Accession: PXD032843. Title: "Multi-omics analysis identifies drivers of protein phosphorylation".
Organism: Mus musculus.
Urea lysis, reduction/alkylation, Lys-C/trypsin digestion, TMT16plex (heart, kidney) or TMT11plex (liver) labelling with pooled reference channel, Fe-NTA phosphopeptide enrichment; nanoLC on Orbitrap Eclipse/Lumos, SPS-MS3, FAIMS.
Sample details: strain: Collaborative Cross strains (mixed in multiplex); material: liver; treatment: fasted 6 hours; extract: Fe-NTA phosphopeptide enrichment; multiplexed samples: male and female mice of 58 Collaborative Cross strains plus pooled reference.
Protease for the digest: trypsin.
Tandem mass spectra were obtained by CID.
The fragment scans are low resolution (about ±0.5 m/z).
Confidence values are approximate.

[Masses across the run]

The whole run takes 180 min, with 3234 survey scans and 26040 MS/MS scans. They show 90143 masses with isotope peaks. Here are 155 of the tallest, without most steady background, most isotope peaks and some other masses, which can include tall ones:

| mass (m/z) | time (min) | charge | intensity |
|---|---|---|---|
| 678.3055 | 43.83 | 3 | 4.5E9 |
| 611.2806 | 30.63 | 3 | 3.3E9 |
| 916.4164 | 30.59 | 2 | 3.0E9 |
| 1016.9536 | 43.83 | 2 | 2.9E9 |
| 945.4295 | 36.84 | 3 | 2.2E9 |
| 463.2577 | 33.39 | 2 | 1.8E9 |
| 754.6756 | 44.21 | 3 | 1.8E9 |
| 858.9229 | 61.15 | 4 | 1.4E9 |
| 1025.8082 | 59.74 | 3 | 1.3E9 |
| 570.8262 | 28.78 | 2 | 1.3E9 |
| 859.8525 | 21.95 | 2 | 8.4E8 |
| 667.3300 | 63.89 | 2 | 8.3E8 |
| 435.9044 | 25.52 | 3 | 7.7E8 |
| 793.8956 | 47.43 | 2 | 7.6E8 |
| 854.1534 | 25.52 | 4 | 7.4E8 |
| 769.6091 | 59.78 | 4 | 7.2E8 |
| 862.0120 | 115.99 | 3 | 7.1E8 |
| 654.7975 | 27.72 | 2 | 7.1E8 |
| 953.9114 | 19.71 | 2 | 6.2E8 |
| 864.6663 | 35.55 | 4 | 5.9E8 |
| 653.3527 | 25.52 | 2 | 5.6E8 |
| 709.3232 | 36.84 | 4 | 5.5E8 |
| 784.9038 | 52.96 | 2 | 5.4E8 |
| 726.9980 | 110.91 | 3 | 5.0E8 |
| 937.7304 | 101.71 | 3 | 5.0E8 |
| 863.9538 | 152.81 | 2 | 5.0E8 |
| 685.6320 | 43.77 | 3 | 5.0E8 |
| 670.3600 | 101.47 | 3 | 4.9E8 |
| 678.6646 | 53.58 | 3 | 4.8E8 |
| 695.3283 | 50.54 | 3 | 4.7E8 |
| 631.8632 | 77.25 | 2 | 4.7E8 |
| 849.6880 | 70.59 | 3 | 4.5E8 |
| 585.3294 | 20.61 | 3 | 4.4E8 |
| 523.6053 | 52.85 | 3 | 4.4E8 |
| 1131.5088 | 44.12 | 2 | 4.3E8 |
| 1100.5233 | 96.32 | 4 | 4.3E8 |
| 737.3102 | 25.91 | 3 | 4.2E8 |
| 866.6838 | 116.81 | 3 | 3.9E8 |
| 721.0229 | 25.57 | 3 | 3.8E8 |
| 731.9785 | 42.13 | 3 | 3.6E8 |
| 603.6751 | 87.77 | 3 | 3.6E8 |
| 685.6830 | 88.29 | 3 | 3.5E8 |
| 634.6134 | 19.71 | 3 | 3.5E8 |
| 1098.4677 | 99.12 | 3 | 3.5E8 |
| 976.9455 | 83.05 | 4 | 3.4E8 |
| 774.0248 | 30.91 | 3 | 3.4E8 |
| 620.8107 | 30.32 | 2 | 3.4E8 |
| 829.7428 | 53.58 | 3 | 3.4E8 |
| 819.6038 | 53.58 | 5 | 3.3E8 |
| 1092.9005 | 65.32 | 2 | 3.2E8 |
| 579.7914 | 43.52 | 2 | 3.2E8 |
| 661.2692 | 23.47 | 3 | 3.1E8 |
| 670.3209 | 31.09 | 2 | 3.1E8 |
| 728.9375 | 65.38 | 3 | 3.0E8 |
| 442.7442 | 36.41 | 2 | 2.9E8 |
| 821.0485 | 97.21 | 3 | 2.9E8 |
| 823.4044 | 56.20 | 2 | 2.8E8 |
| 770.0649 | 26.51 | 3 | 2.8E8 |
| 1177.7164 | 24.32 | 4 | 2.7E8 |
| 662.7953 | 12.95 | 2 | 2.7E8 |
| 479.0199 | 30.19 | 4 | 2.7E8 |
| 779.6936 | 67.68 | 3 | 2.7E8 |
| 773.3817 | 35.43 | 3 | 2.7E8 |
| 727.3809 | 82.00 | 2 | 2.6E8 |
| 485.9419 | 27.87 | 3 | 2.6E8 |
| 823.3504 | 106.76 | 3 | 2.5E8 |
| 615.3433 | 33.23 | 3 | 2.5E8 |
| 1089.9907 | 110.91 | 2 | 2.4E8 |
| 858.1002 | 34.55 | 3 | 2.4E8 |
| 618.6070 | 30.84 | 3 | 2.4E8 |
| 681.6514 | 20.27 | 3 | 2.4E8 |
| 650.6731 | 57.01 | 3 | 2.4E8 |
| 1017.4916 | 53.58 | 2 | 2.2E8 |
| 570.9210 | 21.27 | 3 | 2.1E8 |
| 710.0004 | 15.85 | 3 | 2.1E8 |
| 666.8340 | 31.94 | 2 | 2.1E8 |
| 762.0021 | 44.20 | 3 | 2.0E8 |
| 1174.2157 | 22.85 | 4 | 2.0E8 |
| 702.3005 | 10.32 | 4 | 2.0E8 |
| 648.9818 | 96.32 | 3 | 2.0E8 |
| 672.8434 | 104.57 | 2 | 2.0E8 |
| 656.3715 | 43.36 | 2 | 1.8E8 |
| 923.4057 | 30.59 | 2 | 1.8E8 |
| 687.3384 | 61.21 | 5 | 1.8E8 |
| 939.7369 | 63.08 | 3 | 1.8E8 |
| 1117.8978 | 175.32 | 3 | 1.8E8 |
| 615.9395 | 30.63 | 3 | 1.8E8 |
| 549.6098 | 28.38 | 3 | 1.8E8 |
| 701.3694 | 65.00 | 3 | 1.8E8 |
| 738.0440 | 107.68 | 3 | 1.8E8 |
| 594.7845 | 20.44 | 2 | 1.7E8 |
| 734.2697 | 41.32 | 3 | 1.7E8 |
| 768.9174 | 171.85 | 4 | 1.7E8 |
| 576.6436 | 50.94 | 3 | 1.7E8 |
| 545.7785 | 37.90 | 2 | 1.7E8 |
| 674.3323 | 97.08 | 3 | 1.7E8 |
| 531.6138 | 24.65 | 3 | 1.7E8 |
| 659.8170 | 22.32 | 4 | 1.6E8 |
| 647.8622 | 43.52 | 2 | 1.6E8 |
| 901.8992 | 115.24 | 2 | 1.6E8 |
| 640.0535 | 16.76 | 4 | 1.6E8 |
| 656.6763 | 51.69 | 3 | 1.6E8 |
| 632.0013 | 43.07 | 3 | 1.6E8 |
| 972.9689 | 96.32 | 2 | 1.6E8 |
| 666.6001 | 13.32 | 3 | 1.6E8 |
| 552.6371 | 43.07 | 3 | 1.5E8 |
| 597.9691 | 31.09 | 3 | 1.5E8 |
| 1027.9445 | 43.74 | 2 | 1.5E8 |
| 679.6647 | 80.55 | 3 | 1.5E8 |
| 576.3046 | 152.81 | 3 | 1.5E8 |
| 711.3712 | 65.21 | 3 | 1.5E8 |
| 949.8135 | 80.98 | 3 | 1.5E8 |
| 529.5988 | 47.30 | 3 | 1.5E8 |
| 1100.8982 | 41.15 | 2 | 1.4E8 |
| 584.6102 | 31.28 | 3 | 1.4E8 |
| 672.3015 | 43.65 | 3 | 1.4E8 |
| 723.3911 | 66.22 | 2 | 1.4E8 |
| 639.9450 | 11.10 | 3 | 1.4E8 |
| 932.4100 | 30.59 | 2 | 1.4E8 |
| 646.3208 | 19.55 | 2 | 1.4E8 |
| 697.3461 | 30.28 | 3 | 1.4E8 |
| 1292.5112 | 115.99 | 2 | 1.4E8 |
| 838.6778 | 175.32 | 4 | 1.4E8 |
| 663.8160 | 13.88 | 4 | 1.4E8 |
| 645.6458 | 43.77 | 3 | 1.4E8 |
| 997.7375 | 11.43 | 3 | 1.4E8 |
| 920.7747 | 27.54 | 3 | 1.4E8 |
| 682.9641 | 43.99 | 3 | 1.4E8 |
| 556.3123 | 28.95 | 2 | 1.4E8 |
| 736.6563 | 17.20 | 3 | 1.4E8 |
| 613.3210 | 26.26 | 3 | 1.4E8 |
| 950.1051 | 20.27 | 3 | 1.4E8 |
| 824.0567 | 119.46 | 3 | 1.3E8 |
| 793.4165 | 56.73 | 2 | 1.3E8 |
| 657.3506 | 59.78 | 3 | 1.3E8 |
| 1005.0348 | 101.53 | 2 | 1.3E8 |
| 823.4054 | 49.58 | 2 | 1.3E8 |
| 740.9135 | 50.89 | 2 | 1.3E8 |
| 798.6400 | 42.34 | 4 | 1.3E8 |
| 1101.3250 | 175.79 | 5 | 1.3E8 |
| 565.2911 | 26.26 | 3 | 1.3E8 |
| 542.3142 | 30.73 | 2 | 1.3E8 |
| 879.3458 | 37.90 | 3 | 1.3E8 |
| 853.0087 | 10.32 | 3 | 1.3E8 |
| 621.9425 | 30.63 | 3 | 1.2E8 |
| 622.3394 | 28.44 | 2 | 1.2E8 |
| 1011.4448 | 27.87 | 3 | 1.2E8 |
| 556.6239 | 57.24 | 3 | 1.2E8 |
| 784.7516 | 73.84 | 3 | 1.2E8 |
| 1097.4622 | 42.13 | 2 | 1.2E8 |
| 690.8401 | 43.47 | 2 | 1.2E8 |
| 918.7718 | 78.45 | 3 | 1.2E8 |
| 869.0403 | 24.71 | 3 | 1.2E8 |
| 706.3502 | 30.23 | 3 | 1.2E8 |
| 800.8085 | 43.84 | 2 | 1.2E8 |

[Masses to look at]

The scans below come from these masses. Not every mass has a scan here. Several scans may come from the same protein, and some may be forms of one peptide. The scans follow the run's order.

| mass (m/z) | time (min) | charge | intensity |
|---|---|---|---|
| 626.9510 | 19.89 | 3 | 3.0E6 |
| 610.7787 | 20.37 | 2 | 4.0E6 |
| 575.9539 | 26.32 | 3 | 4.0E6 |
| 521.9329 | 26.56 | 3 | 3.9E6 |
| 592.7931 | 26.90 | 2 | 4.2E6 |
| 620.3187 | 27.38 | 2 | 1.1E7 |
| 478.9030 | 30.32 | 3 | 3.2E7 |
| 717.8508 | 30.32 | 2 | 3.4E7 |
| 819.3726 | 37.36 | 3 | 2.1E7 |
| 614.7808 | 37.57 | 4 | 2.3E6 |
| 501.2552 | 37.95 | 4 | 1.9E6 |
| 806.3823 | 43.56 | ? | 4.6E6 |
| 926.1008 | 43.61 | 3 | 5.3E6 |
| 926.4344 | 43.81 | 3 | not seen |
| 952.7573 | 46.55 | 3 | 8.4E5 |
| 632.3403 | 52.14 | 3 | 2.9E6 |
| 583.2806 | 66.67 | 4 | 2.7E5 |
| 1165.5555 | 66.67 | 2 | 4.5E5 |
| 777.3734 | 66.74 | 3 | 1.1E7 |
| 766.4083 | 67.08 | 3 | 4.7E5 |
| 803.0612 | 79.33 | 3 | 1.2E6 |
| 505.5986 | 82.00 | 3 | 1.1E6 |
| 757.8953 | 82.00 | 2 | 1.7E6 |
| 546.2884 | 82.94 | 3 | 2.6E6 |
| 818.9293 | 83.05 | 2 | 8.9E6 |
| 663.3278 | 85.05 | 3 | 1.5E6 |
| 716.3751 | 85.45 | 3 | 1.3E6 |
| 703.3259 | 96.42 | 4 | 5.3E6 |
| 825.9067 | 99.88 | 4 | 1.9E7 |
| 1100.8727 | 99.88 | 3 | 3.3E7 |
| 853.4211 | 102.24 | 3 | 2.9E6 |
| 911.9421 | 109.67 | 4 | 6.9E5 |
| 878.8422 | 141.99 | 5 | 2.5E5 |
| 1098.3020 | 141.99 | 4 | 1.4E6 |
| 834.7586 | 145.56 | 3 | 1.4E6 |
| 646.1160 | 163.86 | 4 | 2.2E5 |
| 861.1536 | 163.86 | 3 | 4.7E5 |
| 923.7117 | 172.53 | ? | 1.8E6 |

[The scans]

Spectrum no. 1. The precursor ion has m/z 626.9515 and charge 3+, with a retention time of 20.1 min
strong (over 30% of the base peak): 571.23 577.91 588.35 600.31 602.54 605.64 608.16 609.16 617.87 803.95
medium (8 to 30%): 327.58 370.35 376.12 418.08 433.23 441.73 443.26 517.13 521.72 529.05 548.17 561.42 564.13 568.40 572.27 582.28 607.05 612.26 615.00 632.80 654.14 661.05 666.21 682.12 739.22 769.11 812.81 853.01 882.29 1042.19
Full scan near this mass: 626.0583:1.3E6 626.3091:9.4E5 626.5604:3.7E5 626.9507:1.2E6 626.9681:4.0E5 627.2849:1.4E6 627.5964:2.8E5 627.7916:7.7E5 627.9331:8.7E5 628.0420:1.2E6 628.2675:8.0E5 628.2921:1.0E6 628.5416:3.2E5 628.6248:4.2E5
Labelled peaks: 327.58: y5++, 418.08: y3, 441.73: y7++, 517.13: y4, 521.72: y8++ or y13+++, 548.17: y9-H2O++, 564.13: b9-H3PO4++, 571.23: b4-H3PO4, 572.27: b4-H3PO4 isotope, 605.64: y10++, 632.80: b10-H3PO4++, 654.14: y5, 682.12: b10++ or b11-H3PO4++, 739.22: b6-H3PO4, 769.11: y6, 803.95: b13-H3PO4++, 853.01: b13++, 882.29: y7, 1042.19: y8
Proposed peptides:
#1 [TMT6plex]-SGS[Phospho]QPAC[Carbamidomethyl]LDHVQDR (confidence 0.60)
#2 [TMT6plex]-S[Phospho]GSQPAC[Carbamidomethyl]LDHVQDR (confidence 0.40)

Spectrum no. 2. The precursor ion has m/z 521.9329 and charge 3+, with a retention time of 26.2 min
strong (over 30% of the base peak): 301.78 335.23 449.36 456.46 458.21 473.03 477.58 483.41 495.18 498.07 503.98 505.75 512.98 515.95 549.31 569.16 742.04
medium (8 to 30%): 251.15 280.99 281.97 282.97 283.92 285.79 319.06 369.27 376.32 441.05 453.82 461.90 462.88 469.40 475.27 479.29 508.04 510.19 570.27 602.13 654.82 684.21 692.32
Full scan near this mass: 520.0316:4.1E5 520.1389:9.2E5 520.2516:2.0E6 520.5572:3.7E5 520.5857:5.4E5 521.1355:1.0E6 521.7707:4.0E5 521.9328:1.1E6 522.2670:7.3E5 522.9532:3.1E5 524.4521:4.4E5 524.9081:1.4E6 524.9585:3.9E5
Labelled peaks: 251.15: b2++, 319.06: y3, 441.05: b5++, 456.46: y4, 498.07: b6++, 505.75: b7-H3PO4++, 515.95: p-H2O+++, 569.16: y5, 684.21: y6
Proposed peptides:
#1 [TMT6plex]-RDS[Phospho]VLDIHGSR (confidence 0.99)

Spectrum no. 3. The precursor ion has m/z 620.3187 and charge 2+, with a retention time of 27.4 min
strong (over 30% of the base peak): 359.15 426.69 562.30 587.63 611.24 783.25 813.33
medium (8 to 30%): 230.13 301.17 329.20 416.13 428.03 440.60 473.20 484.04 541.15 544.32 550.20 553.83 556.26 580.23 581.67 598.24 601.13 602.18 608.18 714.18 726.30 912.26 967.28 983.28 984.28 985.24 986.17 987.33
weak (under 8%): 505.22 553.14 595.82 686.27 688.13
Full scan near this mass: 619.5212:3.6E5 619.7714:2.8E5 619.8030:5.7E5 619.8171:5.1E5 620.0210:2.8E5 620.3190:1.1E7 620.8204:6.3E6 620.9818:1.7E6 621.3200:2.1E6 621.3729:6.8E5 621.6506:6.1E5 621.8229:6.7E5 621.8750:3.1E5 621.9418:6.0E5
Labelled peaks: 301.17: a1, 329.20: b1, 359.15: y3, 416.13: b2, 473.20: b3, 544.32: b4, 598.24: y6-H3PO4, 611.24: p-H2O++, 686.27: a6, 726.30: y8-H3PO4, 813.33: y9-H3PO4
Proposed peptides:
#1 [TMT6plex]-VSGAGLS[Phospho]PSR (confidence 0.98)

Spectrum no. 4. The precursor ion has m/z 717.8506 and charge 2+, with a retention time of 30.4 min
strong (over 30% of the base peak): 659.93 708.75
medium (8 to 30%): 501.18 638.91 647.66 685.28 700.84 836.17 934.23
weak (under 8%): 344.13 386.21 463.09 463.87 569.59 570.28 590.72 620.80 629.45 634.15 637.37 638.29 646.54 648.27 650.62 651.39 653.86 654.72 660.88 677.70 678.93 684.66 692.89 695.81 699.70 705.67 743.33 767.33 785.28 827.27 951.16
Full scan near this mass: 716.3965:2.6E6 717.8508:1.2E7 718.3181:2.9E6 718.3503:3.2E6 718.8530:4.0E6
Labelled peaks: 386.21: b1, 501.18: b2, 570.28: b3-H3PO4, 708.75: p-H2O++, 767.33: y7, 827.27: b6-H3PO4, 836.17: y8-H3PO4, 934.23: y8
Proposed peptides:
#1 [TMT6plex]-RDS[Phospho]LGSFSTR (confidence 0.85)
#2 [TMT6plex]-RDSLGS[Phospho]FSTR (confidence 0.05)

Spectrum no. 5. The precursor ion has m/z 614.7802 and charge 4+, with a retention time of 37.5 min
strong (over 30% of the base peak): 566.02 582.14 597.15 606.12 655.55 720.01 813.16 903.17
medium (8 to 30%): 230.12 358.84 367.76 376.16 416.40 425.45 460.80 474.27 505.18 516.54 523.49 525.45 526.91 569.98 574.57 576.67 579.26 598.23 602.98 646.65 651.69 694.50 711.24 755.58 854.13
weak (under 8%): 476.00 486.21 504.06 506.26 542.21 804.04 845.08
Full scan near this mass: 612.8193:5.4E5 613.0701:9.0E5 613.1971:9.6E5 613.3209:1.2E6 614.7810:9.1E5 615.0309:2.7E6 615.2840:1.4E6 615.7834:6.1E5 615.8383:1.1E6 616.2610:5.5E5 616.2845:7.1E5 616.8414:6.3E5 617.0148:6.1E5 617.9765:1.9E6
Labelled peaks: 376.16: y1, 504.06: y10+++, 505.18: y2, 506.26: y2 isotope, 525.45: b8-H3PO4++, 526.91: y6++, 574.57: b8++, 655.55: y8++, 720.01: y9++, 755.58: y10++, 804.04: y11-H2O++, 813.16: y11++, 854.13: b13-H3PO4++, 903.17: b13++
Proposed peptides:
#1 [TMT6plex]-GYS[Phospho]SQDAEEQDREFEK[TMT6plex] (confidence 0.60)
#2 [TMT6plex]-GYSS[Phospho]QDAEEQDREFEK[TMT6plex] (confidence 0.40)

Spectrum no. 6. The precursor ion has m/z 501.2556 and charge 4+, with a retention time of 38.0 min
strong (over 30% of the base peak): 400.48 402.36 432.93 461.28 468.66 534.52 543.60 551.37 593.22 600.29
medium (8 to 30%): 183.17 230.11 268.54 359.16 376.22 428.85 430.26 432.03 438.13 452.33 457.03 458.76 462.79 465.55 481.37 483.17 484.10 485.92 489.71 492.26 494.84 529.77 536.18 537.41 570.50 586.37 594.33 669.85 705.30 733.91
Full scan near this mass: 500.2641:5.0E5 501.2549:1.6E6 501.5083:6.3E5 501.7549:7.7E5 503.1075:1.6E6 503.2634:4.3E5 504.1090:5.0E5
Labelled peaks: 359.16: y1-NH3, 376.22: y1, 400.48: b8+++ or b9-H3PO4+++, 402.36: y5++, 432.93: b9+++, 438.13: b2, 458.76: y6++, 489.71: b11+++ or y11-H3PO4+++, 494.84: b7-H3PO4++, 536.18: y2, 543.60: b7++, 551.37: b8-H3PO4++, 593.22: y3, 594.33: y3 isotope, 600.29: b8++, 669.85: y10-H3PO4++, 705.30: b10++ or a4, 733.91: b11++ or y11-H3PO4++
Proposed peptides:
#1 [TMT6plex]-AHQS[Phospho]ESHLPIGC[Carbamidomethyl]K[TMT6plex] (confidence 0.55)
#2 [TMT6plex]-AHQSES[Phospho]HLPIGC[Carbamidomethyl]K[TMT6plex] (confidence 0.40)

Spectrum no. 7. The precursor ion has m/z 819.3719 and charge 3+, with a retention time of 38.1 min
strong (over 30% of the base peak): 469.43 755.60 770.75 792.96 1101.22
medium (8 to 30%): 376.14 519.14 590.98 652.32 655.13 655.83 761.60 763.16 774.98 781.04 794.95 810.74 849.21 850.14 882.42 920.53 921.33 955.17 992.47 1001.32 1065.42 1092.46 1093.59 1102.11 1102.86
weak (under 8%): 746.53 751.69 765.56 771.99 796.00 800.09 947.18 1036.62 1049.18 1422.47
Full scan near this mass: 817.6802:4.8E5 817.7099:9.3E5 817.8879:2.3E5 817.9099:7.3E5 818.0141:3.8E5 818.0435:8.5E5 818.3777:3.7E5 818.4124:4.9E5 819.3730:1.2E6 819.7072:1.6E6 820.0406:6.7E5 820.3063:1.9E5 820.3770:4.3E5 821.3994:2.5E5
Labelled peaks: 376.14: y1, 469.43: y5++, 519.14: b3-H3PO4, 590.98: y7++, 652.32: y3, 655.13: y8++, 746.53: y10-H2O++, 755.60: y10++, 849.21: b6-H3PO4, 850.14: b6-H3PO4 isotope, 947.18: b6, 955.17: y14-H3PO4++, 1001.32: b7-NH3, 1036.62: y15-H3PO4++
Proposed peptides:
#1 [TMT6plex]-GYS[Phospho]SQDAEEQDREFEK[TMT6plex] (confidence 0.65)
#2 [TMT6plex]-GYSS[Phospho]QDAEEQDREFEK[TMT6plex] (confidence 0.35)

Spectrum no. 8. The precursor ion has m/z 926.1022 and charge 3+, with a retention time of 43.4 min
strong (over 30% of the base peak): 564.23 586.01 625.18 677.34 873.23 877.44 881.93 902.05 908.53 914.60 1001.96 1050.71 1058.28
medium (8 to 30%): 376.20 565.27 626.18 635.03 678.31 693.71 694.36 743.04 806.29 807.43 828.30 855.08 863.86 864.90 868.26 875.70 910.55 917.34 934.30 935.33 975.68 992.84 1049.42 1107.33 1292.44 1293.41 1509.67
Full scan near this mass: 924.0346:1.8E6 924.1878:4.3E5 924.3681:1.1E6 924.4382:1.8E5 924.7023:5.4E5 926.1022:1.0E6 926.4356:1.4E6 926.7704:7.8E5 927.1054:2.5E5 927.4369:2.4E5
Labelled peaks: 376.20: y1, 564.23: y3, 565.27: y3 isotope, 586.01: b9-H3PO4++, 635.03: b9++, 677.34: y4, 678.31: y4 isotope, 693.71: b11-H3PO4++, 743.04: b11++, 806.29: y5, 807.43: b12++, 873.23: b14-H3PO4++, 917.34: y6-NH3, 934.30: y6, 1049.42: y7, 1050.71: b16++, 1058.28: b17-H3PO4++ or y16-H2O++, 1107.33: b17++, 1292.44: y9
Proposed peptides:
#1 [TMT6plex]-RASVS[Phospho]TNQDTDENDQELGMK[TMT6plex] (confidence 0.35)
#2 [TMT6plex]-RAS[Phospho]VSTNQDTDENDQELGMK[TMT6plex] (confidence 0.30)
#3 [TMT6plex]-RASVST[Phospho]NQDTDENDQELGMK[TMT6plex] (confidence 0.20)
#4 none of these (confidence 0.15)

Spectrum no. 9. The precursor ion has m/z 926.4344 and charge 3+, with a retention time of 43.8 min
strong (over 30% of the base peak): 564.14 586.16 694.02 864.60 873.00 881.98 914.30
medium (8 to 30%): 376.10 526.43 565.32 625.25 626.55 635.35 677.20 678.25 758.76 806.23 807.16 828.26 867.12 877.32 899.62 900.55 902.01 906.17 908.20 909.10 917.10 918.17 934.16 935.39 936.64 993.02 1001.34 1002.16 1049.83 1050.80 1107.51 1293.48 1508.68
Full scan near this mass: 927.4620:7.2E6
Labelled peaks: 376.10: y1, 564.14: y3, 565.32: y3 isotope, 586.16: b9-H3PO4++, 625.25: b4-H2O, 677.20: y4, 694.02: b11-H3PO4++, 806.23: y5, 864.60: b13++, 873.00: b14-H3PO4++, 934.16: y6, 1001.34: b16-H3PO4++, 1050.80: b16++, 1508.68: y11
Proposed peptides:
#1 [TMT6plex]-RASVS[Phospho]TNQDTDENDQELGMK[TMT6plex] picked at isotope +1 (confidence 0.30)
#2 [TMT6plex]-RAS[Phospho]VSTNQDTDENDQELGMK[TMT6plex] picked at isotope +1 (confidence 0.25)
#3 [TMT6plex]-RASVST[Phospho]NQDTDENDQELGMK[TMT6plex] picked at isotope +1 (confidence 0.15)
#4 [TMT6plex]-RAS[Phospho]VSTN[Deamidated]QDTDENDQELGMK[TMT6plex] (confidence 0.05)
#5 none of these (confidence 0.25)

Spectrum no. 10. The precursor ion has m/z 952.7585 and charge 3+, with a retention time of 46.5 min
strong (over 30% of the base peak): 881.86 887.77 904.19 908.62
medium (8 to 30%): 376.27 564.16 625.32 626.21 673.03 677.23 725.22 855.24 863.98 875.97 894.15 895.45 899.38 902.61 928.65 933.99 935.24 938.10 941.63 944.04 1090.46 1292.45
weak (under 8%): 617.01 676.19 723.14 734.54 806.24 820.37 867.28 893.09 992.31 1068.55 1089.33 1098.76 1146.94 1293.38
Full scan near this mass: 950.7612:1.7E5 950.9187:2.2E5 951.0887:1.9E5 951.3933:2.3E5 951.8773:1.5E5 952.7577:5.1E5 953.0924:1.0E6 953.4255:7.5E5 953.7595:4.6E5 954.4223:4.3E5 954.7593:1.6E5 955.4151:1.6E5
Labelled peaks: 376.27: y1, 564.16: y3, 617.01: b8++, 625.32: b4-H3PO4, 676.19: b10-H3PO4++, 677.23: y4, 723.14: b4, 725.22: b10++, 806.24: y5, 855.24: b13-H3PO4++, 867.28: y13-H2O++, 895.45: b13-H2O++, 904.19: b13++, 1090.46: b16++, 1146.94: b17++, 1292.45: y9, 1293.38: y9 isotope
Proposed peptides:
#1 [TMT6plex]-RAS[Phospho]VS[Phospho]TNQDTDENDQELGMK[TMT6plex] (confidence 0.30)
#2 [TMT6plex]-RAS[Phospho]VST[Phospho]NQDTDENDQELGMK[TMT6plex] (confidence 0.20)
#3 [TMT6plex]-RASVS[Phospho]T[Phospho]NQDTDENDQELGMK[TMT6plex] (confidence 0.15)
#4 [TMT6plex]-RASVS[Phospho]TNQDT[Phospho]DENDQELGMK[TMT6plex] (confidence 0.10)
#5 none of these (confidence 0.25)

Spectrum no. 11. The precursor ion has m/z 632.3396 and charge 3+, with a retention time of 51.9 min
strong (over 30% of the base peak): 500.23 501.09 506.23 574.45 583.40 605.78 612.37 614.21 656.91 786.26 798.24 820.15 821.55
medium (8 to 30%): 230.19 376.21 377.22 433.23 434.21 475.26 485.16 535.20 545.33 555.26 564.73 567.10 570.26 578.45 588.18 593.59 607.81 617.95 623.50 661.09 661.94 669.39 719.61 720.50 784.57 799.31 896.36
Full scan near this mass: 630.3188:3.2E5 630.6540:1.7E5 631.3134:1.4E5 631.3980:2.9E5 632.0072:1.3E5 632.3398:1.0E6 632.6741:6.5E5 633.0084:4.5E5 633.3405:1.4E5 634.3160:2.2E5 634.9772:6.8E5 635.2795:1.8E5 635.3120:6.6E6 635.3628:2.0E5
Labelled peaks: 376.21: y1, 475.26: y2, 485.16: b3-H3PO4, 500.23: y7++, 506.23: b8-H3PO4++, 564.73: y8++, 574.45: y3, 583.40: b3, 612.37: b10-H3PO4++, 656.91: y10++, 669.39: b5-H3PO4, 786.26: y5, 896.36: b6
Proposed peptides:
#1 [TMT6plex]-EGS[Phospho]LAEGRPDVVK[TMT6plex] (confidence 0.99)

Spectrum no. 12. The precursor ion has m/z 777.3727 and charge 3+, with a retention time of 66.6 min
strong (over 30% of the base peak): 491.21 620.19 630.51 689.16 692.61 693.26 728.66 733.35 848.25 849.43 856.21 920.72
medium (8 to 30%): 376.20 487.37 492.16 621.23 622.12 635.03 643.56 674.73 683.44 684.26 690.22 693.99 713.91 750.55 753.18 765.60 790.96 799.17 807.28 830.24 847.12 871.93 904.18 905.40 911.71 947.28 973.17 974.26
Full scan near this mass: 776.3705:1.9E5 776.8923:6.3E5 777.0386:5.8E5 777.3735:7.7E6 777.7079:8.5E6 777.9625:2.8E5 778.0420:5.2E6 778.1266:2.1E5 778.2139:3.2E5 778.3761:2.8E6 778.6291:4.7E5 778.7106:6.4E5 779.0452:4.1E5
Labelled peaks: 376.20: y1, 491.21: y2, 492.16: y2 isotope, 620.19: y3, 621.23: y3 isotope, 630.51: y9++, 635.03: b9++, 689.16: b4, 690.22: b4 isotope, 692.61: b10++ or b11-H3PO4++, 713.91: y10++, 733.35: y4, 750.55: b12-H3PO4++, 799.17: b12++, 830.24: y5-H2O, 848.25: y5, 849.43: y5 isotope, 856.21: b13++, 904.18: b6, 920.72: b14++, 947.28: y6, 973.17: b7-H3PO4
Proposed peptides:
#1 [TMT6plex]-MQAESQS[Phospho]PTNVDLEDK[TMT6plex] (confidence 0.90)
#2 [TMT6plex]-MQAES[Phospho]QSPTNVDLEDK[TMT6plex] (confidence 0.05)

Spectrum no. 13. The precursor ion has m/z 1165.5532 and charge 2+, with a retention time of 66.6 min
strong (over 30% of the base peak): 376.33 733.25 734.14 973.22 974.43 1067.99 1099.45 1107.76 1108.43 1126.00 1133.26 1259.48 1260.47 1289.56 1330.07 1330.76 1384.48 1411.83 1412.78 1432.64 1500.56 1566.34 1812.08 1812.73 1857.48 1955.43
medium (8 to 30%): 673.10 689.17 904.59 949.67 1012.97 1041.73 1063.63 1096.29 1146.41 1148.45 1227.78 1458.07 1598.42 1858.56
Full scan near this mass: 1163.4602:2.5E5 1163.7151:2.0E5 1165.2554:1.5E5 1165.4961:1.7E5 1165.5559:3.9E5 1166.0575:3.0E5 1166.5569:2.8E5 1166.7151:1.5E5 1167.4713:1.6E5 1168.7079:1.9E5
The same neutral mass as scan 12, at another charge and at about the same time. Shared peaks include that scan's b4, b6, y1 and y4.
Labelled peaks: 376.33: y1, 689.17: b4, 733.25: y4, 904.59: b6, 973.22: b7-H3PO4, 1259.48: y9, 1384.48: b11-H3PO4
Proposed peptides:
#1 [TMT6plex]-MQAESQS[Phospho]PTNVDLEDK[TMT6plex] (confidence 0.80)
#2 none of these (confidence 0.20)

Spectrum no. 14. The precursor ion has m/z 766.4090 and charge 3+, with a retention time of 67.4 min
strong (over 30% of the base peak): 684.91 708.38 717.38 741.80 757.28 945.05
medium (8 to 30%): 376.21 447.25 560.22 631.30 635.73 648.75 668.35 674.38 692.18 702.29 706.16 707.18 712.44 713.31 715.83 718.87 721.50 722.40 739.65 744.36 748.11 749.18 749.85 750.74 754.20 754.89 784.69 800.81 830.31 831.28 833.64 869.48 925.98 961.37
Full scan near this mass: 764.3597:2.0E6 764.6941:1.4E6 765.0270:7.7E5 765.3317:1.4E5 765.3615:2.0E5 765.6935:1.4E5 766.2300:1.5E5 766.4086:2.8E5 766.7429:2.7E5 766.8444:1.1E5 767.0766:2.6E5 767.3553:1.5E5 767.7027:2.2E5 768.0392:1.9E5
Labelled peaks: 376.21: y1, 447.25: y2, 560.22: y3, 631.30: y4, 635.73: b9-H3PO4++ or y15+++, 702.29: y5, 784.69: b12-H3PO4++, 830.31: y6, 833.64: b12++, 869.48: b13++, 925.98: b14++, 961.37: b15++
Proposed peptides:
#1 [TMT6plex]-YRS[Phospho]DVHTEAVQAALAK[TMT6plex] (confidence 0.40)
#2 [TMT6plex]-YRSDVHT[Phospho]EAVQAALAK[TMT6plex] (confidence 0.40)
#3 [TMT6plex]-Y[Phospho]RSDVHTEAVQAALAK[TMT6plex] (confidence 0.15)

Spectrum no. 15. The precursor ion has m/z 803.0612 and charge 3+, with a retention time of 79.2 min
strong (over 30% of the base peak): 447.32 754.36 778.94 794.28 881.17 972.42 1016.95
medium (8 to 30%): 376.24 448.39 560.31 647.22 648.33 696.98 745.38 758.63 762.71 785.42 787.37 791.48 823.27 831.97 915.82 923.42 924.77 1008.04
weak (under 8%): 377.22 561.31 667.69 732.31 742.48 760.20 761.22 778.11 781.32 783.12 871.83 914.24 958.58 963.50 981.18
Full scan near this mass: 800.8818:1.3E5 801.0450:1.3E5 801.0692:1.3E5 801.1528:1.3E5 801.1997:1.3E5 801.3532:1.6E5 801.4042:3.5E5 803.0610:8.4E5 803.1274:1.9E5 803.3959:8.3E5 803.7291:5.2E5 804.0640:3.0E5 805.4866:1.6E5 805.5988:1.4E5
Labelled peaks: 376.24: y1, 377.22: y1 isotope, 447.32: y2, 448.39: y2 isotope, 560.31: y3, 561.31: y3 isotope, 742.48: y5-H2O, 745.38: b5, 783.12: y14-H3PO4++, 787.37: y13-H2O++, 831.97: y14++ or b15-H3PO4++, 871.83: b15-H2O++, 881.17: b15++, 915.82: b16-H2O++ or b16-NH3++, 924.77: b16++, 981.18: b17++, 1016.95: b18++
Proposed peptides:
#1 [TMT6plex]-SAELDASDSSSSS[Phospho]NLSLAK[TMT6plex] (confidence 0.20)
#2 [TMT6plex]-SAELDAS[Phospho]DSSSSSNLSLAK[TMT6plex] (confidence 0.15)
#3 [TMT6plex]-SAELDASDSSSS[Phospho]SNLSLAK[TMT6plex] (confidence 0.15)
#4 [TMT6plex]-SAELDASDSSS[Phospho]SSNLSLAK[TMT6plex] (confidence 0.10)
#5 none of these (confidence 0.40)

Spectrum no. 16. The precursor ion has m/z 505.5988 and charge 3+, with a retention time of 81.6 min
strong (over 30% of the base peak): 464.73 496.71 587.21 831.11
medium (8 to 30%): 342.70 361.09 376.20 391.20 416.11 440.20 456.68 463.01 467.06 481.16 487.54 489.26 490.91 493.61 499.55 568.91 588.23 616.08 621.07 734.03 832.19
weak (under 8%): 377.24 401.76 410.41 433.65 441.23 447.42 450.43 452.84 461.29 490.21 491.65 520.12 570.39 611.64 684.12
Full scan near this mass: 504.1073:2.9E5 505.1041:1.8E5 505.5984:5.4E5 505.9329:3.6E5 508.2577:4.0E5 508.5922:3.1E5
Labelled peaks: 391.20: b5++, 416.11: y7++, 440.20: y4, 464.73: y8++, 489.26: b7-H3PO4++, 499.55: p-H2O+++, 587.21: b3, 588.23: b3 isotope, 621.07: y5, 684.12: b4, 734.03: y6, 831.11: y7, 832.19: y7 isotope
Proposed peptides:
#1 [TMT6plex]-EDLPPLT[Phospho]PPAR (confidence 0.99)

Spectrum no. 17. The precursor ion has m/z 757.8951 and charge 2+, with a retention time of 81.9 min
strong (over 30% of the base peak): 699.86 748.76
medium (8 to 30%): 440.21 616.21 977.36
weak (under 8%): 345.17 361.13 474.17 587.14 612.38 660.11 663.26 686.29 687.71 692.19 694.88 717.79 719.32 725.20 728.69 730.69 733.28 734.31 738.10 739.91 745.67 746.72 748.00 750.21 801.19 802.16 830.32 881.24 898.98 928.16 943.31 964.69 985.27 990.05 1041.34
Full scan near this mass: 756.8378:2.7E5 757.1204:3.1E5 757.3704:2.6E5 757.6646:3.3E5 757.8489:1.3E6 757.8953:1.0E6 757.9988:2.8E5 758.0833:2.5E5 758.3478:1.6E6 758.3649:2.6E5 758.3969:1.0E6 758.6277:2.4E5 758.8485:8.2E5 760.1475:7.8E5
Labelled peaks: 440.21: y4, 474.17: b2, 587.14: b3, 733.28: y7-H3PO4, 748.76: p-H2O++, 830.32: y8-H3PO4, 977.36: b7-H3PO4
Proposed peptides:
#1 [TMT6plex]-EDLPPLT[Phospho]PPAR (confidence 0.95)

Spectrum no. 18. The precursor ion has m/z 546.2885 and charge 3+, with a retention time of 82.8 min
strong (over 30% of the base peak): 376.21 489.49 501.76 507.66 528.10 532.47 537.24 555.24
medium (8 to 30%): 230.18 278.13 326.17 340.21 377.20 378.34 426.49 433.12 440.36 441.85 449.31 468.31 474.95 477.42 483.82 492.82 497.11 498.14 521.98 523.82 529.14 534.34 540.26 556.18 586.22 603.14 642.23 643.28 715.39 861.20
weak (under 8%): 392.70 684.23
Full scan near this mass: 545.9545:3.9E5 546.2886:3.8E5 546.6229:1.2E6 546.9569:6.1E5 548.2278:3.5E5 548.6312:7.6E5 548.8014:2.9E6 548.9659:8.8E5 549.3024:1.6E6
Labelled peaks: 278.13: y5++ or b3++, 392.70: b6-H3PO4++, 441.85: b6++, 449.31: b7-H3PO4++, 477.42: y9++, 492.82: b8-H3PO4++, 537.24: y5-H2O, 540.26: p-H2O+++, 555.24: y5 or b3, 586.22: b4-H3PO4, 642.23: y6, 643.28: y6 isotope, 684.23: b4
Proposed peptides:
#1 [TMT6plex]-TGS[Phospho]EPTLSPALVR (confidence 0.50)
#2 [TMT6plex]-T[Phospho]GSEPTLSPALVR (confidence 0.35)
#3 none of these (confidence 0.15)

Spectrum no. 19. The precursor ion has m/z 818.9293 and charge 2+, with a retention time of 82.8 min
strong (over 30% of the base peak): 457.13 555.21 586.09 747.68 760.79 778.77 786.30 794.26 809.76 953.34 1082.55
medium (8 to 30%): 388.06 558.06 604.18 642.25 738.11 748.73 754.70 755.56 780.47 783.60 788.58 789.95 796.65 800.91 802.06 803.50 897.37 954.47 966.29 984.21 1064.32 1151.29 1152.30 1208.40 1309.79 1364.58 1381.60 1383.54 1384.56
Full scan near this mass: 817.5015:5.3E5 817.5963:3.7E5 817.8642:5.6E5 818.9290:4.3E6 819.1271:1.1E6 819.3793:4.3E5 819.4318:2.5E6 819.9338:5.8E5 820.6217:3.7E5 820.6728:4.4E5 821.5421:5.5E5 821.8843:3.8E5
Labelled peaks: 388.06: b2, 457.13: b3-H3PO4, 555.21: b3 or y5, 586.09: b4-H3PO4, 642.25: y6, 809.76: p-H2O++, 897.37: b7-H3PO4, 953.34: y9, 954.47: y9 isotope, 1064.32: b8-H2O, 1082.55: y10, 1364.58: b12-H3PO4
Proposed peptides:
#1 [TMT6plex]-TGS[Phospho]EPTLSPALVR (confidence 0.50)
#2 [TMT6plex]-TGSEPT[Phospho]LSPALVR (confidence 0.40)
#3 [TMT6plex]-TGSEPTLS[Phospho]PALVR (confidence 0.05)

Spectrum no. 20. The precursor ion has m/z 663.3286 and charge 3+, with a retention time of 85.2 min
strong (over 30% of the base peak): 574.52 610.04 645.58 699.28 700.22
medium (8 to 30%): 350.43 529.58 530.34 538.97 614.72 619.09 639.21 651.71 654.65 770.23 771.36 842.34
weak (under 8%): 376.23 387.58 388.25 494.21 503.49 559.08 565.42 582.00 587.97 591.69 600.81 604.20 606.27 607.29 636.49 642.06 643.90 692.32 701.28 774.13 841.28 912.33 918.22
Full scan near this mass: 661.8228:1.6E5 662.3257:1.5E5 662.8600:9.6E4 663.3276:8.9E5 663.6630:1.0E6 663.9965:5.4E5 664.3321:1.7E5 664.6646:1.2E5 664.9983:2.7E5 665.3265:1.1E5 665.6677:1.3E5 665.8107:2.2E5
Labelled peaks: 574.52: b9++, 610.04: b10++, 642.06: b4, 645.58: b11++, 699.28: y7, 770.23: y8, 771.36: b5, 841.28: y9, 912.33: y10, 918.22: b6
Proposed peptides:
#1 [TMT6plex]-SS[Phospho]SAEFSAAAAPGSALVR (confidence 0.35)
#2 [TMT6plex]-SSS[Phospho]AEFSAAAAPGSALVR (confidence 0.30)
#3 [TMT6plex]-S[Phospho]SSAEFSAAAAPGSALVR (confidence 0.20)

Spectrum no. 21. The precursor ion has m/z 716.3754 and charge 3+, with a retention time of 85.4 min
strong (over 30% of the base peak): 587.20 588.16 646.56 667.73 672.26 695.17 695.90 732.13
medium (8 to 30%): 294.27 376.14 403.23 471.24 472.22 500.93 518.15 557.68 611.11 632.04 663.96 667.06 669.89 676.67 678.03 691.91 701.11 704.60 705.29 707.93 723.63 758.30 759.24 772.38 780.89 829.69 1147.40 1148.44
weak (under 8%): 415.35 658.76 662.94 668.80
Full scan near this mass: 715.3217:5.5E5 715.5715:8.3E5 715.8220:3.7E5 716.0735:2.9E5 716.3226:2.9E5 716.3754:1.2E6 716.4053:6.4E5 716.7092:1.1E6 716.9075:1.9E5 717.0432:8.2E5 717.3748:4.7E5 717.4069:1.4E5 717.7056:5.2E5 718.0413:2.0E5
Labelled peaks: 294.27: y3++, 376.14: y1, 415.35: y6++, 471.24: b3, 500.93: y8++, 518.15: b8++, 557.68: y9++, 587.20: y3, 588.16: y3 isotope, 646.56: b12-H3PO4++, 695.17: b12++, 701.11: y4, 723.63: b13++, 732.13: b14-H3PO4++, 758.30: y5, 759.24: y5 isotope, 780.89: b14++ or b15-H3PO4++, 1147.40: b9
Proposed peptides:
#1 [TMT6plex]-GIAPAS[Phospho]PMLGNAGNPNK[TMT6plex] (confidence 0.99)

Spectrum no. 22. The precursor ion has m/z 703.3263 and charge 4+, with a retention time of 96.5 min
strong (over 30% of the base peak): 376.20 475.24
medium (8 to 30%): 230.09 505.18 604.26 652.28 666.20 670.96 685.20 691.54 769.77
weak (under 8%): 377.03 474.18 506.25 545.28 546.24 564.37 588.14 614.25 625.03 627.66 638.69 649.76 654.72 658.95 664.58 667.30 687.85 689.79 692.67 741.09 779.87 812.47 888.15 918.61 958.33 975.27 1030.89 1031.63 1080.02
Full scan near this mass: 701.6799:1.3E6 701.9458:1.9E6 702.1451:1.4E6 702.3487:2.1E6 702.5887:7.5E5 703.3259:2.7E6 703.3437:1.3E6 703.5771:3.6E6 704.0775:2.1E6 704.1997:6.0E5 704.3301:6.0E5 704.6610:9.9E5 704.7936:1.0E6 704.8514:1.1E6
Labelled peaks: 376.20: y1, 377.03: y1 isotope, 505.18: y2, 506.25: y2 isotope, 604.26: b4, 652.28: y3, 666.20: b10++, 741.09: y10++, 918.61: y13++, 975.27: b7, 1030.89: b17-H3PO4++, 1080.02: b17++
Proposed peptides:
#1 [TMT6plex]-SLSSGFS[Phospho]PEEAQQQDEEFEK[TMT6plex] (confidence 0.55)
#2 [TMT6plex]-SLS[Phospho]SGFSPEEAQQQDEEFEK[TMT6plex] (confidence 0.10)
#3 [TMT6plex]-SLSS[Phospho]GFSPEEAQQQDEEFEK[TMT6plex] (confidence 0.10)
#4 [TMT6plex]-S[Phospho]LSSGFSPEEAQQQDEEFEK[TMT6plex] (confidence 0.10)

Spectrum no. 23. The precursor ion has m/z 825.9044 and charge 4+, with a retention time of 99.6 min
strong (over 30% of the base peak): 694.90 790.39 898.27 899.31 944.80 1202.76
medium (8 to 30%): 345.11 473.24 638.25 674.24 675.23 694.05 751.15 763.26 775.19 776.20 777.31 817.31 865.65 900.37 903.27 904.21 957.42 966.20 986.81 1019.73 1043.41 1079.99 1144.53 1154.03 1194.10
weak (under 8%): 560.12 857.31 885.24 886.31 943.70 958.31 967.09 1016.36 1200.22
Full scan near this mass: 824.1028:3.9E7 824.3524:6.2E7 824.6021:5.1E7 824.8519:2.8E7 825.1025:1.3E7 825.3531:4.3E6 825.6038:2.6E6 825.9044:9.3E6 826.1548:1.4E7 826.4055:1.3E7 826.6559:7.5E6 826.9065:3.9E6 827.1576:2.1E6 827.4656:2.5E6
Labelled peaks: 345.11: y3, 473.24: y5, 560.12: y6, 674.24: y7, 675.23: y7 isotope, 694.90: b10++, 775.19: y8, 776.20: y8 isotope, 857.31: b13++, 865.65: b14-H3PO4++, 885.24: y9-H2O, 886.31: y9-NH3, 898.27: b6, 903.27: y9, 904.21: y9 isotope, 1016.36: y10, 1144.53: y21-H2O++, 1154.03: y21++
Proposed peptides:
#1 [TMT6plex]-PVQDTQPPES[Phospho]PVENSEQLLQTNSGAVAR (confidence 0.80)
#2 none of these (confidence 0.20)

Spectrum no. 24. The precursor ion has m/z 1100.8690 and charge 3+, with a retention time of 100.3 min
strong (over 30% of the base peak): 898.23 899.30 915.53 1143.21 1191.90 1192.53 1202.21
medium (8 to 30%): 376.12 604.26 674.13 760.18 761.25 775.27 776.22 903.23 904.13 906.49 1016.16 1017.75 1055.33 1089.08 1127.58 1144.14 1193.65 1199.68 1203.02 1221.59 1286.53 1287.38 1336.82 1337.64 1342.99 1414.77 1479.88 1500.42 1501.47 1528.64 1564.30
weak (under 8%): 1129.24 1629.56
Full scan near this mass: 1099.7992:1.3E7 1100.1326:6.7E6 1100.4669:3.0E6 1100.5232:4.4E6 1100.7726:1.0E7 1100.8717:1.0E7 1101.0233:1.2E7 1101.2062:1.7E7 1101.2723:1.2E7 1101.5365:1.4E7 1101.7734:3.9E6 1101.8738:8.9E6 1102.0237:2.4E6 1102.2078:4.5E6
Labelled peaks: 674.13: y7, 775.27: y8, 898.23: b6, 899.30: b6 isotope, 903.23: y9, 904.13: y9 isotope, 1016.16: y10, 1129.24: y11, 1143.21: b18++, 1199.68: b19++, 1202.21: y22++, 1221.59: b9, 1414.77: b23++, 1528.64: b26++
Proposed peptides:
#1 [TMT6plex]-PVQDTQPPES[Phospho]PVENSEQLLQTNSGAVAR (confidence 0.70)
#2 [TMT6plex]-PVQDTQPPESPVENS[Phospho]EQLLQTNSGAVAR (confidence 0.20)

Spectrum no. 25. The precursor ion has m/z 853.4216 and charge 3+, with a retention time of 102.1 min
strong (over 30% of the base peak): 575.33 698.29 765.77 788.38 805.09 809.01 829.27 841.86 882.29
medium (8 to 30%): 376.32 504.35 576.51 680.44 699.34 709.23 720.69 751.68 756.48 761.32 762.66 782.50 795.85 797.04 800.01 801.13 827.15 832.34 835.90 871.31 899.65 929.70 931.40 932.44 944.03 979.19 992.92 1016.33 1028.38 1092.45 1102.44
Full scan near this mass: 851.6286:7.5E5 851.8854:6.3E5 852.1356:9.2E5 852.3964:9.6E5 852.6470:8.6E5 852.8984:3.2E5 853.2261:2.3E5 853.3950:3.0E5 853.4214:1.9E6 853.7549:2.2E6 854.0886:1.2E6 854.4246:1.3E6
Labelled peaks: 376.32: y1, 504.35: y2, 575.33: y3, 576.51: y3 isotope, 680.44: b10-H3PO4++, 698.29: b4-H3PO4, 699.34: b4-H3PO4 isotope, 761.32: y4, 765.77: b12-H3PO4++, 871.31: b13++, 882.29: y14++ or b6-H3PO4, 899.65: b14++, 931.40: y6, 979.19: b16-H3PO4++, 992.92: b15++, 1028.38: b16++, 1092.45: b17++
Proposed peptides:
#1 [TMT6plex]-DRQS[Phospho]PSTC[Carbamidomethyl]SEGLLGWAQK[TMT6plex] (confidence 0.30)
#2 [TMT6plex]-DRQSPSTC[Carbamidomethyl]S[Phospho]EGLLGWAQK[TMT6plex] (confidence 0.25)
#3 [TMT6plex]-DRQSPS[Phospho]TC[Carbamidomethyl]SEGLLGWAQK[TMT6plex] (confidence 0.25)
#4 [TMT6plex]-DRQSPST[Phospho]C[Carbamidomethyl]SEGLLGWAQK[TMT6plex] (confidence 0.15)

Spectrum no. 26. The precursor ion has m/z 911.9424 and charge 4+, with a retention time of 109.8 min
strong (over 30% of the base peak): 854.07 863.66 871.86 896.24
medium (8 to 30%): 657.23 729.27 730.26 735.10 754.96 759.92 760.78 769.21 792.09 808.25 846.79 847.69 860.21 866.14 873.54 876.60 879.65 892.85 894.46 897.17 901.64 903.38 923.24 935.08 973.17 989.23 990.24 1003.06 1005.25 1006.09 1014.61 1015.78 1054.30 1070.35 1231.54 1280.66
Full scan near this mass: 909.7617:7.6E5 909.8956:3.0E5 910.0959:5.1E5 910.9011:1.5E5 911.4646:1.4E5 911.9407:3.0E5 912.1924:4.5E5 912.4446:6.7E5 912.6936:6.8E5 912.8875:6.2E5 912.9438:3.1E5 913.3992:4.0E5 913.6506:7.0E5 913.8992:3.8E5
Labelled peaks: 759.92: b12-H3PO4++, 808.25: b13-H3PO4++, 860.21: y8, 896.24: b20-H3PO4+++, 989.23: b7, 990.24: b7 isotope, 1231.54: y19++
Proposed peptides:
#1 [TMT6plex]-AEEGLM[Oxidation]LPPHES[Phospho]PK[TMT6plex]DDMESHLDGSLISR (confidence 0.65)
#2 [TMT6plex]-AEEGLM[Oxidation]LPPHESPK[TMT6plex]DDMES[Phospho]HLDGSLISR (confidence 0.10)
#3 [TMT6plex]-AEEGLM[Oxidation]LPPHESPK[TMT6plex]DDMESHLDGSLIS[Phospho]R (confidence 0.05)
#4 [TMT6plex]-AEEGLM[Oxidation]LPPHESPK[TMT6plex]DDMESHLDGS[Phospho]LISR (confidence 0.05)
#5 none of these (confidence 0.15)

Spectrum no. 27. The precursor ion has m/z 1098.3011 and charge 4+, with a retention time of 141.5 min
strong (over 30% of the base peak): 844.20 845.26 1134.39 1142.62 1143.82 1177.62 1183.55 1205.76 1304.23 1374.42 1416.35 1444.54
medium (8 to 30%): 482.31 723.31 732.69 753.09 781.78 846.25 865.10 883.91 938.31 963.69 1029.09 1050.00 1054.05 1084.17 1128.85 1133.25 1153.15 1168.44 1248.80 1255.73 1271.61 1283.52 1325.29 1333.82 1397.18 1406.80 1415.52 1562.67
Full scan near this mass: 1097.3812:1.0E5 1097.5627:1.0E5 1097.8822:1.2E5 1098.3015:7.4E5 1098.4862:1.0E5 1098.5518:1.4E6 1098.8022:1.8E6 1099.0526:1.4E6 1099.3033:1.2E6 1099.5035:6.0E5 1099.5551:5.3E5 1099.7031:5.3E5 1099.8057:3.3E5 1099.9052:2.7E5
Labelled peaks: 482.31: y4, 732.69: b11++ or y14-H3PO4++, 753.09: b4 or y13++, 844.20: y7, 845.26: y7 isotope, 1054.05: y19++, 1084.17: b19-H2O++ or b29+++, 1142.62: b20++, 1283.52: b23++, 1333.82: b24++, 1415.52: b25++ or y28-H3PO4++
Proposed peptides:
#1 [TMT6plex]-EHQEQEPELGGAHAANVASVPIATYGPVS[Phospho]PTVSFQPLPR (confidence 0.75)
#2 [TMT6plex]-EHQEQEPELGGAHAANVASVPIATYGPVSPTVS[Phospho]FQPLPR (confidence 0.05)
#3 [TMT6plex]-EHQEQEPELGGAHAANVASVPIATYGPVSPT[Phospho]VSFQPLPR (confidence 0.05)
#4 none of these (confidence 0.15)

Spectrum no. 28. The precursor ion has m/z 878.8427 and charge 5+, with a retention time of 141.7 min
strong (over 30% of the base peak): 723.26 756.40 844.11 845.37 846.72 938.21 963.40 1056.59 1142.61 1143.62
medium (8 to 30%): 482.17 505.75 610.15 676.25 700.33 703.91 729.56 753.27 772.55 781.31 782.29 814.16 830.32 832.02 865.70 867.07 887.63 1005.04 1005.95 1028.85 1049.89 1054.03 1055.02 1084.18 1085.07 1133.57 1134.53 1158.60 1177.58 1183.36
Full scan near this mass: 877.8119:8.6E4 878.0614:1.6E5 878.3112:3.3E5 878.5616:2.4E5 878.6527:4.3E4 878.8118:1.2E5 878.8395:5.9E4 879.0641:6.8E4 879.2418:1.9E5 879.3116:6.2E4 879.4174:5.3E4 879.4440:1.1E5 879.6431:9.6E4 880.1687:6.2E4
Labelled peaks: 482.17: y4, 505.75: b6++, 610.15: y5, 703.91: b10++ or y13-H3PO4++, 753.27: b4, 781.31: y14++, 844.11: y7, 1005.04: y19-H3PO4++ or b17-H2O++, 1054.03: y19++, 1133.57: b20-H2O++ or y22-H3PO4++, 1142.61: b20++
Proposed peptides:
#1 [TMT6plex]-EHQEQEPELGGAHAANVASVPIATYGPVS[Phospho]PTVSFQPLPR (confidence 0.75)
#2 [TMT6plex]-EHQEQEPELGGAHAANVASVPIATYGPVSPTVS[Phospho]FQPLPR (confidence 0.05)
#3 [TMT6plex]-EHQEQEPELGGAHAANVASVPIATYGPVSPT[Phospho]VSFQPLPR (confidence 0.05)
#4 none of these (confidence 0.15)

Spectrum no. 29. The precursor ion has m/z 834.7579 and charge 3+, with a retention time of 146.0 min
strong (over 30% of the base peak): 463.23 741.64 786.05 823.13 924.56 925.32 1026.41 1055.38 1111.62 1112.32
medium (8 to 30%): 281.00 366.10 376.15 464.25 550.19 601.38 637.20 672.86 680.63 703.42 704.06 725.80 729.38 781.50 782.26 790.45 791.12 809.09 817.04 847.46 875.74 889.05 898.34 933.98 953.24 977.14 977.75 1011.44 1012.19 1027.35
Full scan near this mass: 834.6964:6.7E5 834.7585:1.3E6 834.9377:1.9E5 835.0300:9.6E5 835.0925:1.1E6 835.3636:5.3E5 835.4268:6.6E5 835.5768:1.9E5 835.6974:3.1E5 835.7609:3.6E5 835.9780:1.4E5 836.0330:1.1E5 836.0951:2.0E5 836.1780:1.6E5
Labelled peaks: 376.15: y1, 463.23: y2, 464.25: y2 isotope, 550.19: y3, 637.20: y4, 725.80: b12++, 782.26: b13++, 817.04: y13++, 847.46: b14++, 889.05: b15-H2O++, 898.34: b15++, 924.56: y15++, 953.24: y16++, 977.14: b17++, 1011.44: b18-H2O++
Proposed peptides:
#1 [TMT6plex]-SPPSGSQS[Phospho]LLEGIMTASSSK[TMT6plex] (confidence 0.20)
#2 [TMT6plex]-SPPSGS[Phospho]QSLLEGIMTASSSK[TMT6plex] (confidence 0.20)
#3 [TMT6plex]-SPPS[Phospho]GSQSLLEGIMTASSSK[TMT6plex] (confidence 0.15)
#4 [TMT6plex]-SPPSGSQSLLEGIMT[Phospho]ASSSK[TMT6plex] (confidence 0.15)
#5 none of these (confidence 0.30)

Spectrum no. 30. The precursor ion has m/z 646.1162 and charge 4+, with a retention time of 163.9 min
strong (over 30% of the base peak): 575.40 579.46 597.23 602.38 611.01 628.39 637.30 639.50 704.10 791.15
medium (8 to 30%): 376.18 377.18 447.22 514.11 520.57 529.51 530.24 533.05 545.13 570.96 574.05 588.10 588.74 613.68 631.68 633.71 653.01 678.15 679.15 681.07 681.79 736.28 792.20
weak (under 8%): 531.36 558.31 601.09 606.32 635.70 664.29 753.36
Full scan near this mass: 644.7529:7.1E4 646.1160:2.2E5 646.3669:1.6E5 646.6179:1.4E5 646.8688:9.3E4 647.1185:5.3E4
Labelled peaks: 376.18: y1, 447.22: y2, 558.31: y3-NH3, 575.40: y3, 611.01: y10++, 639.50: y11++, 653.01: b10++, 678.15: b4, 681.07: b12-H3PO4++ or b11++, 704.10: y12++, 753.36: y13++, 791.15: b5, 792.20: b5 isotope
Proposed peptides:
#1 [TMT6plex]-S[Phospho]PALLPSTVEGPPGAPLLQAK[TMT6plex] (confidence 0.85)
#2 [TMT6plex]-SPALLPS[Phospho]TVEGPPGAPLLQAK[TMT6plex] (confidence 0.05)

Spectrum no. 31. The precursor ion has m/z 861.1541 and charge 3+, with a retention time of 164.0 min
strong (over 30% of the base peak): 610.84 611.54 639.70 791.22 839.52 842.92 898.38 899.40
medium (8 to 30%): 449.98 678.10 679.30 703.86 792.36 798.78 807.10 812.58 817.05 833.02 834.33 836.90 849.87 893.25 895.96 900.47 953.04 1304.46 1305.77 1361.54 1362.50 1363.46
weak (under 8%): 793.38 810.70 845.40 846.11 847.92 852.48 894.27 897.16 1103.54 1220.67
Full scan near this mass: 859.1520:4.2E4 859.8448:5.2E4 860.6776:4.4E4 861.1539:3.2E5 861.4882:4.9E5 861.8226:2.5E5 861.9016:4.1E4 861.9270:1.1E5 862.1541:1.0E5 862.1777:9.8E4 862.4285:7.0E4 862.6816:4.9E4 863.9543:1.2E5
The same neutral mass as scan 30, in a different charge state and at about the same time. Recurring here: scan 30's b4, b5, y10++, y11++ and y12++.
Labelled peaks: 610.84: y10++, 639.70: y11++, 678.10: b4, 703.86: y12++, 791.22: b5, 792.36: b5 isotope, 807.10: b14++, 842.92: b15++, 847.92: y15++, 895.96: y16++, 898.38: y6, 899.40: y6 isotope, 1103.54: b20++, 1220.67: y10, 1304.46: b10, 1361.54: b11
Proposed peptides:
#1 [TMT6plex]-S[Phospho]PALLPSTVEGPPGAPLLQAK[TMT6plex] (confidence 0.85)
#2 none of these (confidence 0.15)

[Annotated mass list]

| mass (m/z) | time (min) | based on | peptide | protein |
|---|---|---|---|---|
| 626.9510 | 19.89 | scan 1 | [TMT6plex]-SGS[Phospho]QPAC[Carbamidomethyl]LDHVQDR (site uncertain) | Bcar3 |
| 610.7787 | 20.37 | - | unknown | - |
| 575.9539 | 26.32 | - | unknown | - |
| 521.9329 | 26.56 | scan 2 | [TMT6plex]-RDS[Phospho]VLDIHGSR | Tnks1bp1 |
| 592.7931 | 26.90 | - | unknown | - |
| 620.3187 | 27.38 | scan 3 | [TMT6plex]-VSGAGLS[Phospho]PSR | Tnks1bp1 |
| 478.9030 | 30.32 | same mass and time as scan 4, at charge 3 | [TMT6plex]-RDS[Phospho]LGSFSTR (site uncertain) | Tnks1bp1 |
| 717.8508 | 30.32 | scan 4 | [TMT6plex]-RDS[Phospho]LGSFSTR (site uncertain) | Tnks1bp1 |
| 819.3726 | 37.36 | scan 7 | [TMT6plex]-GYS[Phospho]SQDAEEQDREFEK[TMT6plex] (site uncertain) | Tnks1bp1 |
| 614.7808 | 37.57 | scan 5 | [TMT6plex]-GYS[Phospho]SQDAEEQDREFEK[TMT6plex] (site uncertain) | Tnks1bp1 |
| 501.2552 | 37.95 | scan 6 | [TMT6plex]-AHQS[Phospho]ESHLPIGC[Carbamidomethyl]K[TMT6plex] (site uncertain) | Bcar3 |
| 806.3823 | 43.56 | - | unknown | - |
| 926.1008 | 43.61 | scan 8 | [TMT6plex]-RASVS[Phospho]TNQDTDENDQELGMK[TMT6plex] (site uncertain) | Tnks1bp1 |
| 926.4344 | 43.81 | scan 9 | [TMT6plex]-RASVS[Phospho]TNQDTDENDQELGMK[TMT6plex] picked at isotope +1 (only a guess) | Tnks1bp1, if the peptide is right |
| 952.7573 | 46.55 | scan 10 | [TMT6plex]-RAS[Phospho]VS[Phospho]TNQDTDENDQELGMK[TMT6plex] (site uncertain) | Tnks1bp1 |
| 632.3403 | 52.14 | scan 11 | [TMT6plex]-EGS[Phospho]LAEGRPDVVK[TMT6plex] | Bcar3 |
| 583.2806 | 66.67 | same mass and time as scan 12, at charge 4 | [TMT6plex]-MQAESQS[Phospho]PTNVDLEDK[TMT6plex] (site uncertain) | Tnks1bp1 |
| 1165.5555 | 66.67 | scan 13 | [TMT6plex]-MQAESQS[Phospho]PTNVDLEDK[TMT6plex] (uncertain) | Tnks1bp1, if the peptide is right |
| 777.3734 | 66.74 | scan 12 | [TMT6plex]-MQAESQS[Phospho]PTNVDLEDK[TMT6plex] (site uncertain) | Tnks1bp1 |
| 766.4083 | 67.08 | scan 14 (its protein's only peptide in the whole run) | [TMT6plex]-YRS[Phospho]DVHTEAVQAALAK[TMT6plex] (site uncertain) | Dip2c (rests on one peptide) |
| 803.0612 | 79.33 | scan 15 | [TMT6plex]-SAELDASDSSSSS[Phospho]NLSLAK[TMT6plex] (only a guess) | Mark3, if the peptide is right |
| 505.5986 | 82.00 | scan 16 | [TMT6plex]-EDLPPLT[Phospho]PPAR | Tnks1bp1 |
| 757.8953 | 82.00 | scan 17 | [TMT6plex]-EDLPPLT[Phospho]PPAR | Tnks1bp1 |
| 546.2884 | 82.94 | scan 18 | [TMT6plex]-TGS[Phospho]EPTLSPALVR (site uncertain) | Bcar3 |
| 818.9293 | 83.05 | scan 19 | [TMT6plex]-TGS[Phospho]EPTLSPALVR (site uncertain) | Bcar3 |
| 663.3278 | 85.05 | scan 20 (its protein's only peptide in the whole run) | [TMT6plex]-SS[Phospho]SAEFSAAAAPGSALVR (site uncertain) | Zfyve26 (rests on one peptide) |
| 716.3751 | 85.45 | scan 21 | [TMT6plex]-GIAPAS[Phospho]PMLGNAGNPNK[TMT6plex] | Mark3 |
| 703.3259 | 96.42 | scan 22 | [TMT6plex]-SLSSGFS[Phospho]PEEAQQQDEEFEK[TMT6plex] (site uncertain) | Tnks1bp1 |
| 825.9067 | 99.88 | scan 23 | [TMT6plex]-PVQDTQPPES[Phospho]PVENSEQLLQTNSGAVAR (uncertain) | Mavs, if the peptide is right |
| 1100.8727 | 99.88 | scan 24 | [TMT6plex]-PVQDTQPPES[Phospho]PVENSEQLLQTNSGAVAR (site uncertain) | Mavs |
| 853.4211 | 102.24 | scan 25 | [TMT6plex]-DRQS[Phospho]PSTC[Carbamidomethyl]SEGLLGWAQK[TMT6plex] (site uncertain) | Tnks1bp1 |
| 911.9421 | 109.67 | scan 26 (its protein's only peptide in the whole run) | [TMT6plex]-AEEGLM[Oxidation]LPPHES[Phospho]PK[TMT6plex]DDMESHLDGSLISR (site uncertain) | Nectin2 (or a close relative) (rests on one peptide) |
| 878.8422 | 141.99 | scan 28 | [TMT6plex]-EHQEQEPELGGAHAANVASVPIATYGPVS[Phospho]PTVSFQPLPR (site uncertain) | Mavs |
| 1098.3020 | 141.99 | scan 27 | [TMT6plex]-EHQEQEPELGGAHAANVASVPIATYGPVS[Phospho]PTVSFQPLPR (site uncertain) | Mavs |
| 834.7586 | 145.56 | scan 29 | [TMT6plex]-SPPSGSQS[Phospho]LLEGIMTASSSK[TMT6plex] (only a guess) | Tnks1bp1, if the peptide is right |
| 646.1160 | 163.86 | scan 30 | [TMT6plex]-S[Phospho]PALLPSTVEGPPGAPLLQAK[TMT6plex] (site uncertain) | Tnks1bp1 |
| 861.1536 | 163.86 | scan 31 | [TMT6plex]-S[Phospho]PALLPSTVEGPPGAPLLQAK[TMT6plex] | Tnks1bp1 |
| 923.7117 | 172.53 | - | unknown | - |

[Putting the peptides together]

- Scans 1, 6, 11, 18 and 19: 4 peptides of Breast cancer anti-estrogen resistance protein 3 homolog (Bcar3, Q9QZK2). These scans cover residues 269-281, 310-323, 330-342 and 363-375 of its 820 residues.
- Scans 2, 3, 4, 5, 7, 8, 10, 12, 16, 17, 22, 25, 30 and 31: 10 peptides of 182 kDa tankyrase-1-binding protein (Tnks1bp1, P58871). These scans cover residues 125-135, 568-588, 710-727, 864-873, 885-904, 909-935, 974-993, 1057-1072 and 1125-1134 of its 1720 residues. Scans 9, 13 and 29 may belong here too.
- Scans 24, 27 and 28: 2 peptides of Mitochondrial antiviral-signaling protein (Mavs, Q8VCF0). These scans cover residues 143-170 and 192-230 of its 503 residues. Scan 23 may belong here too.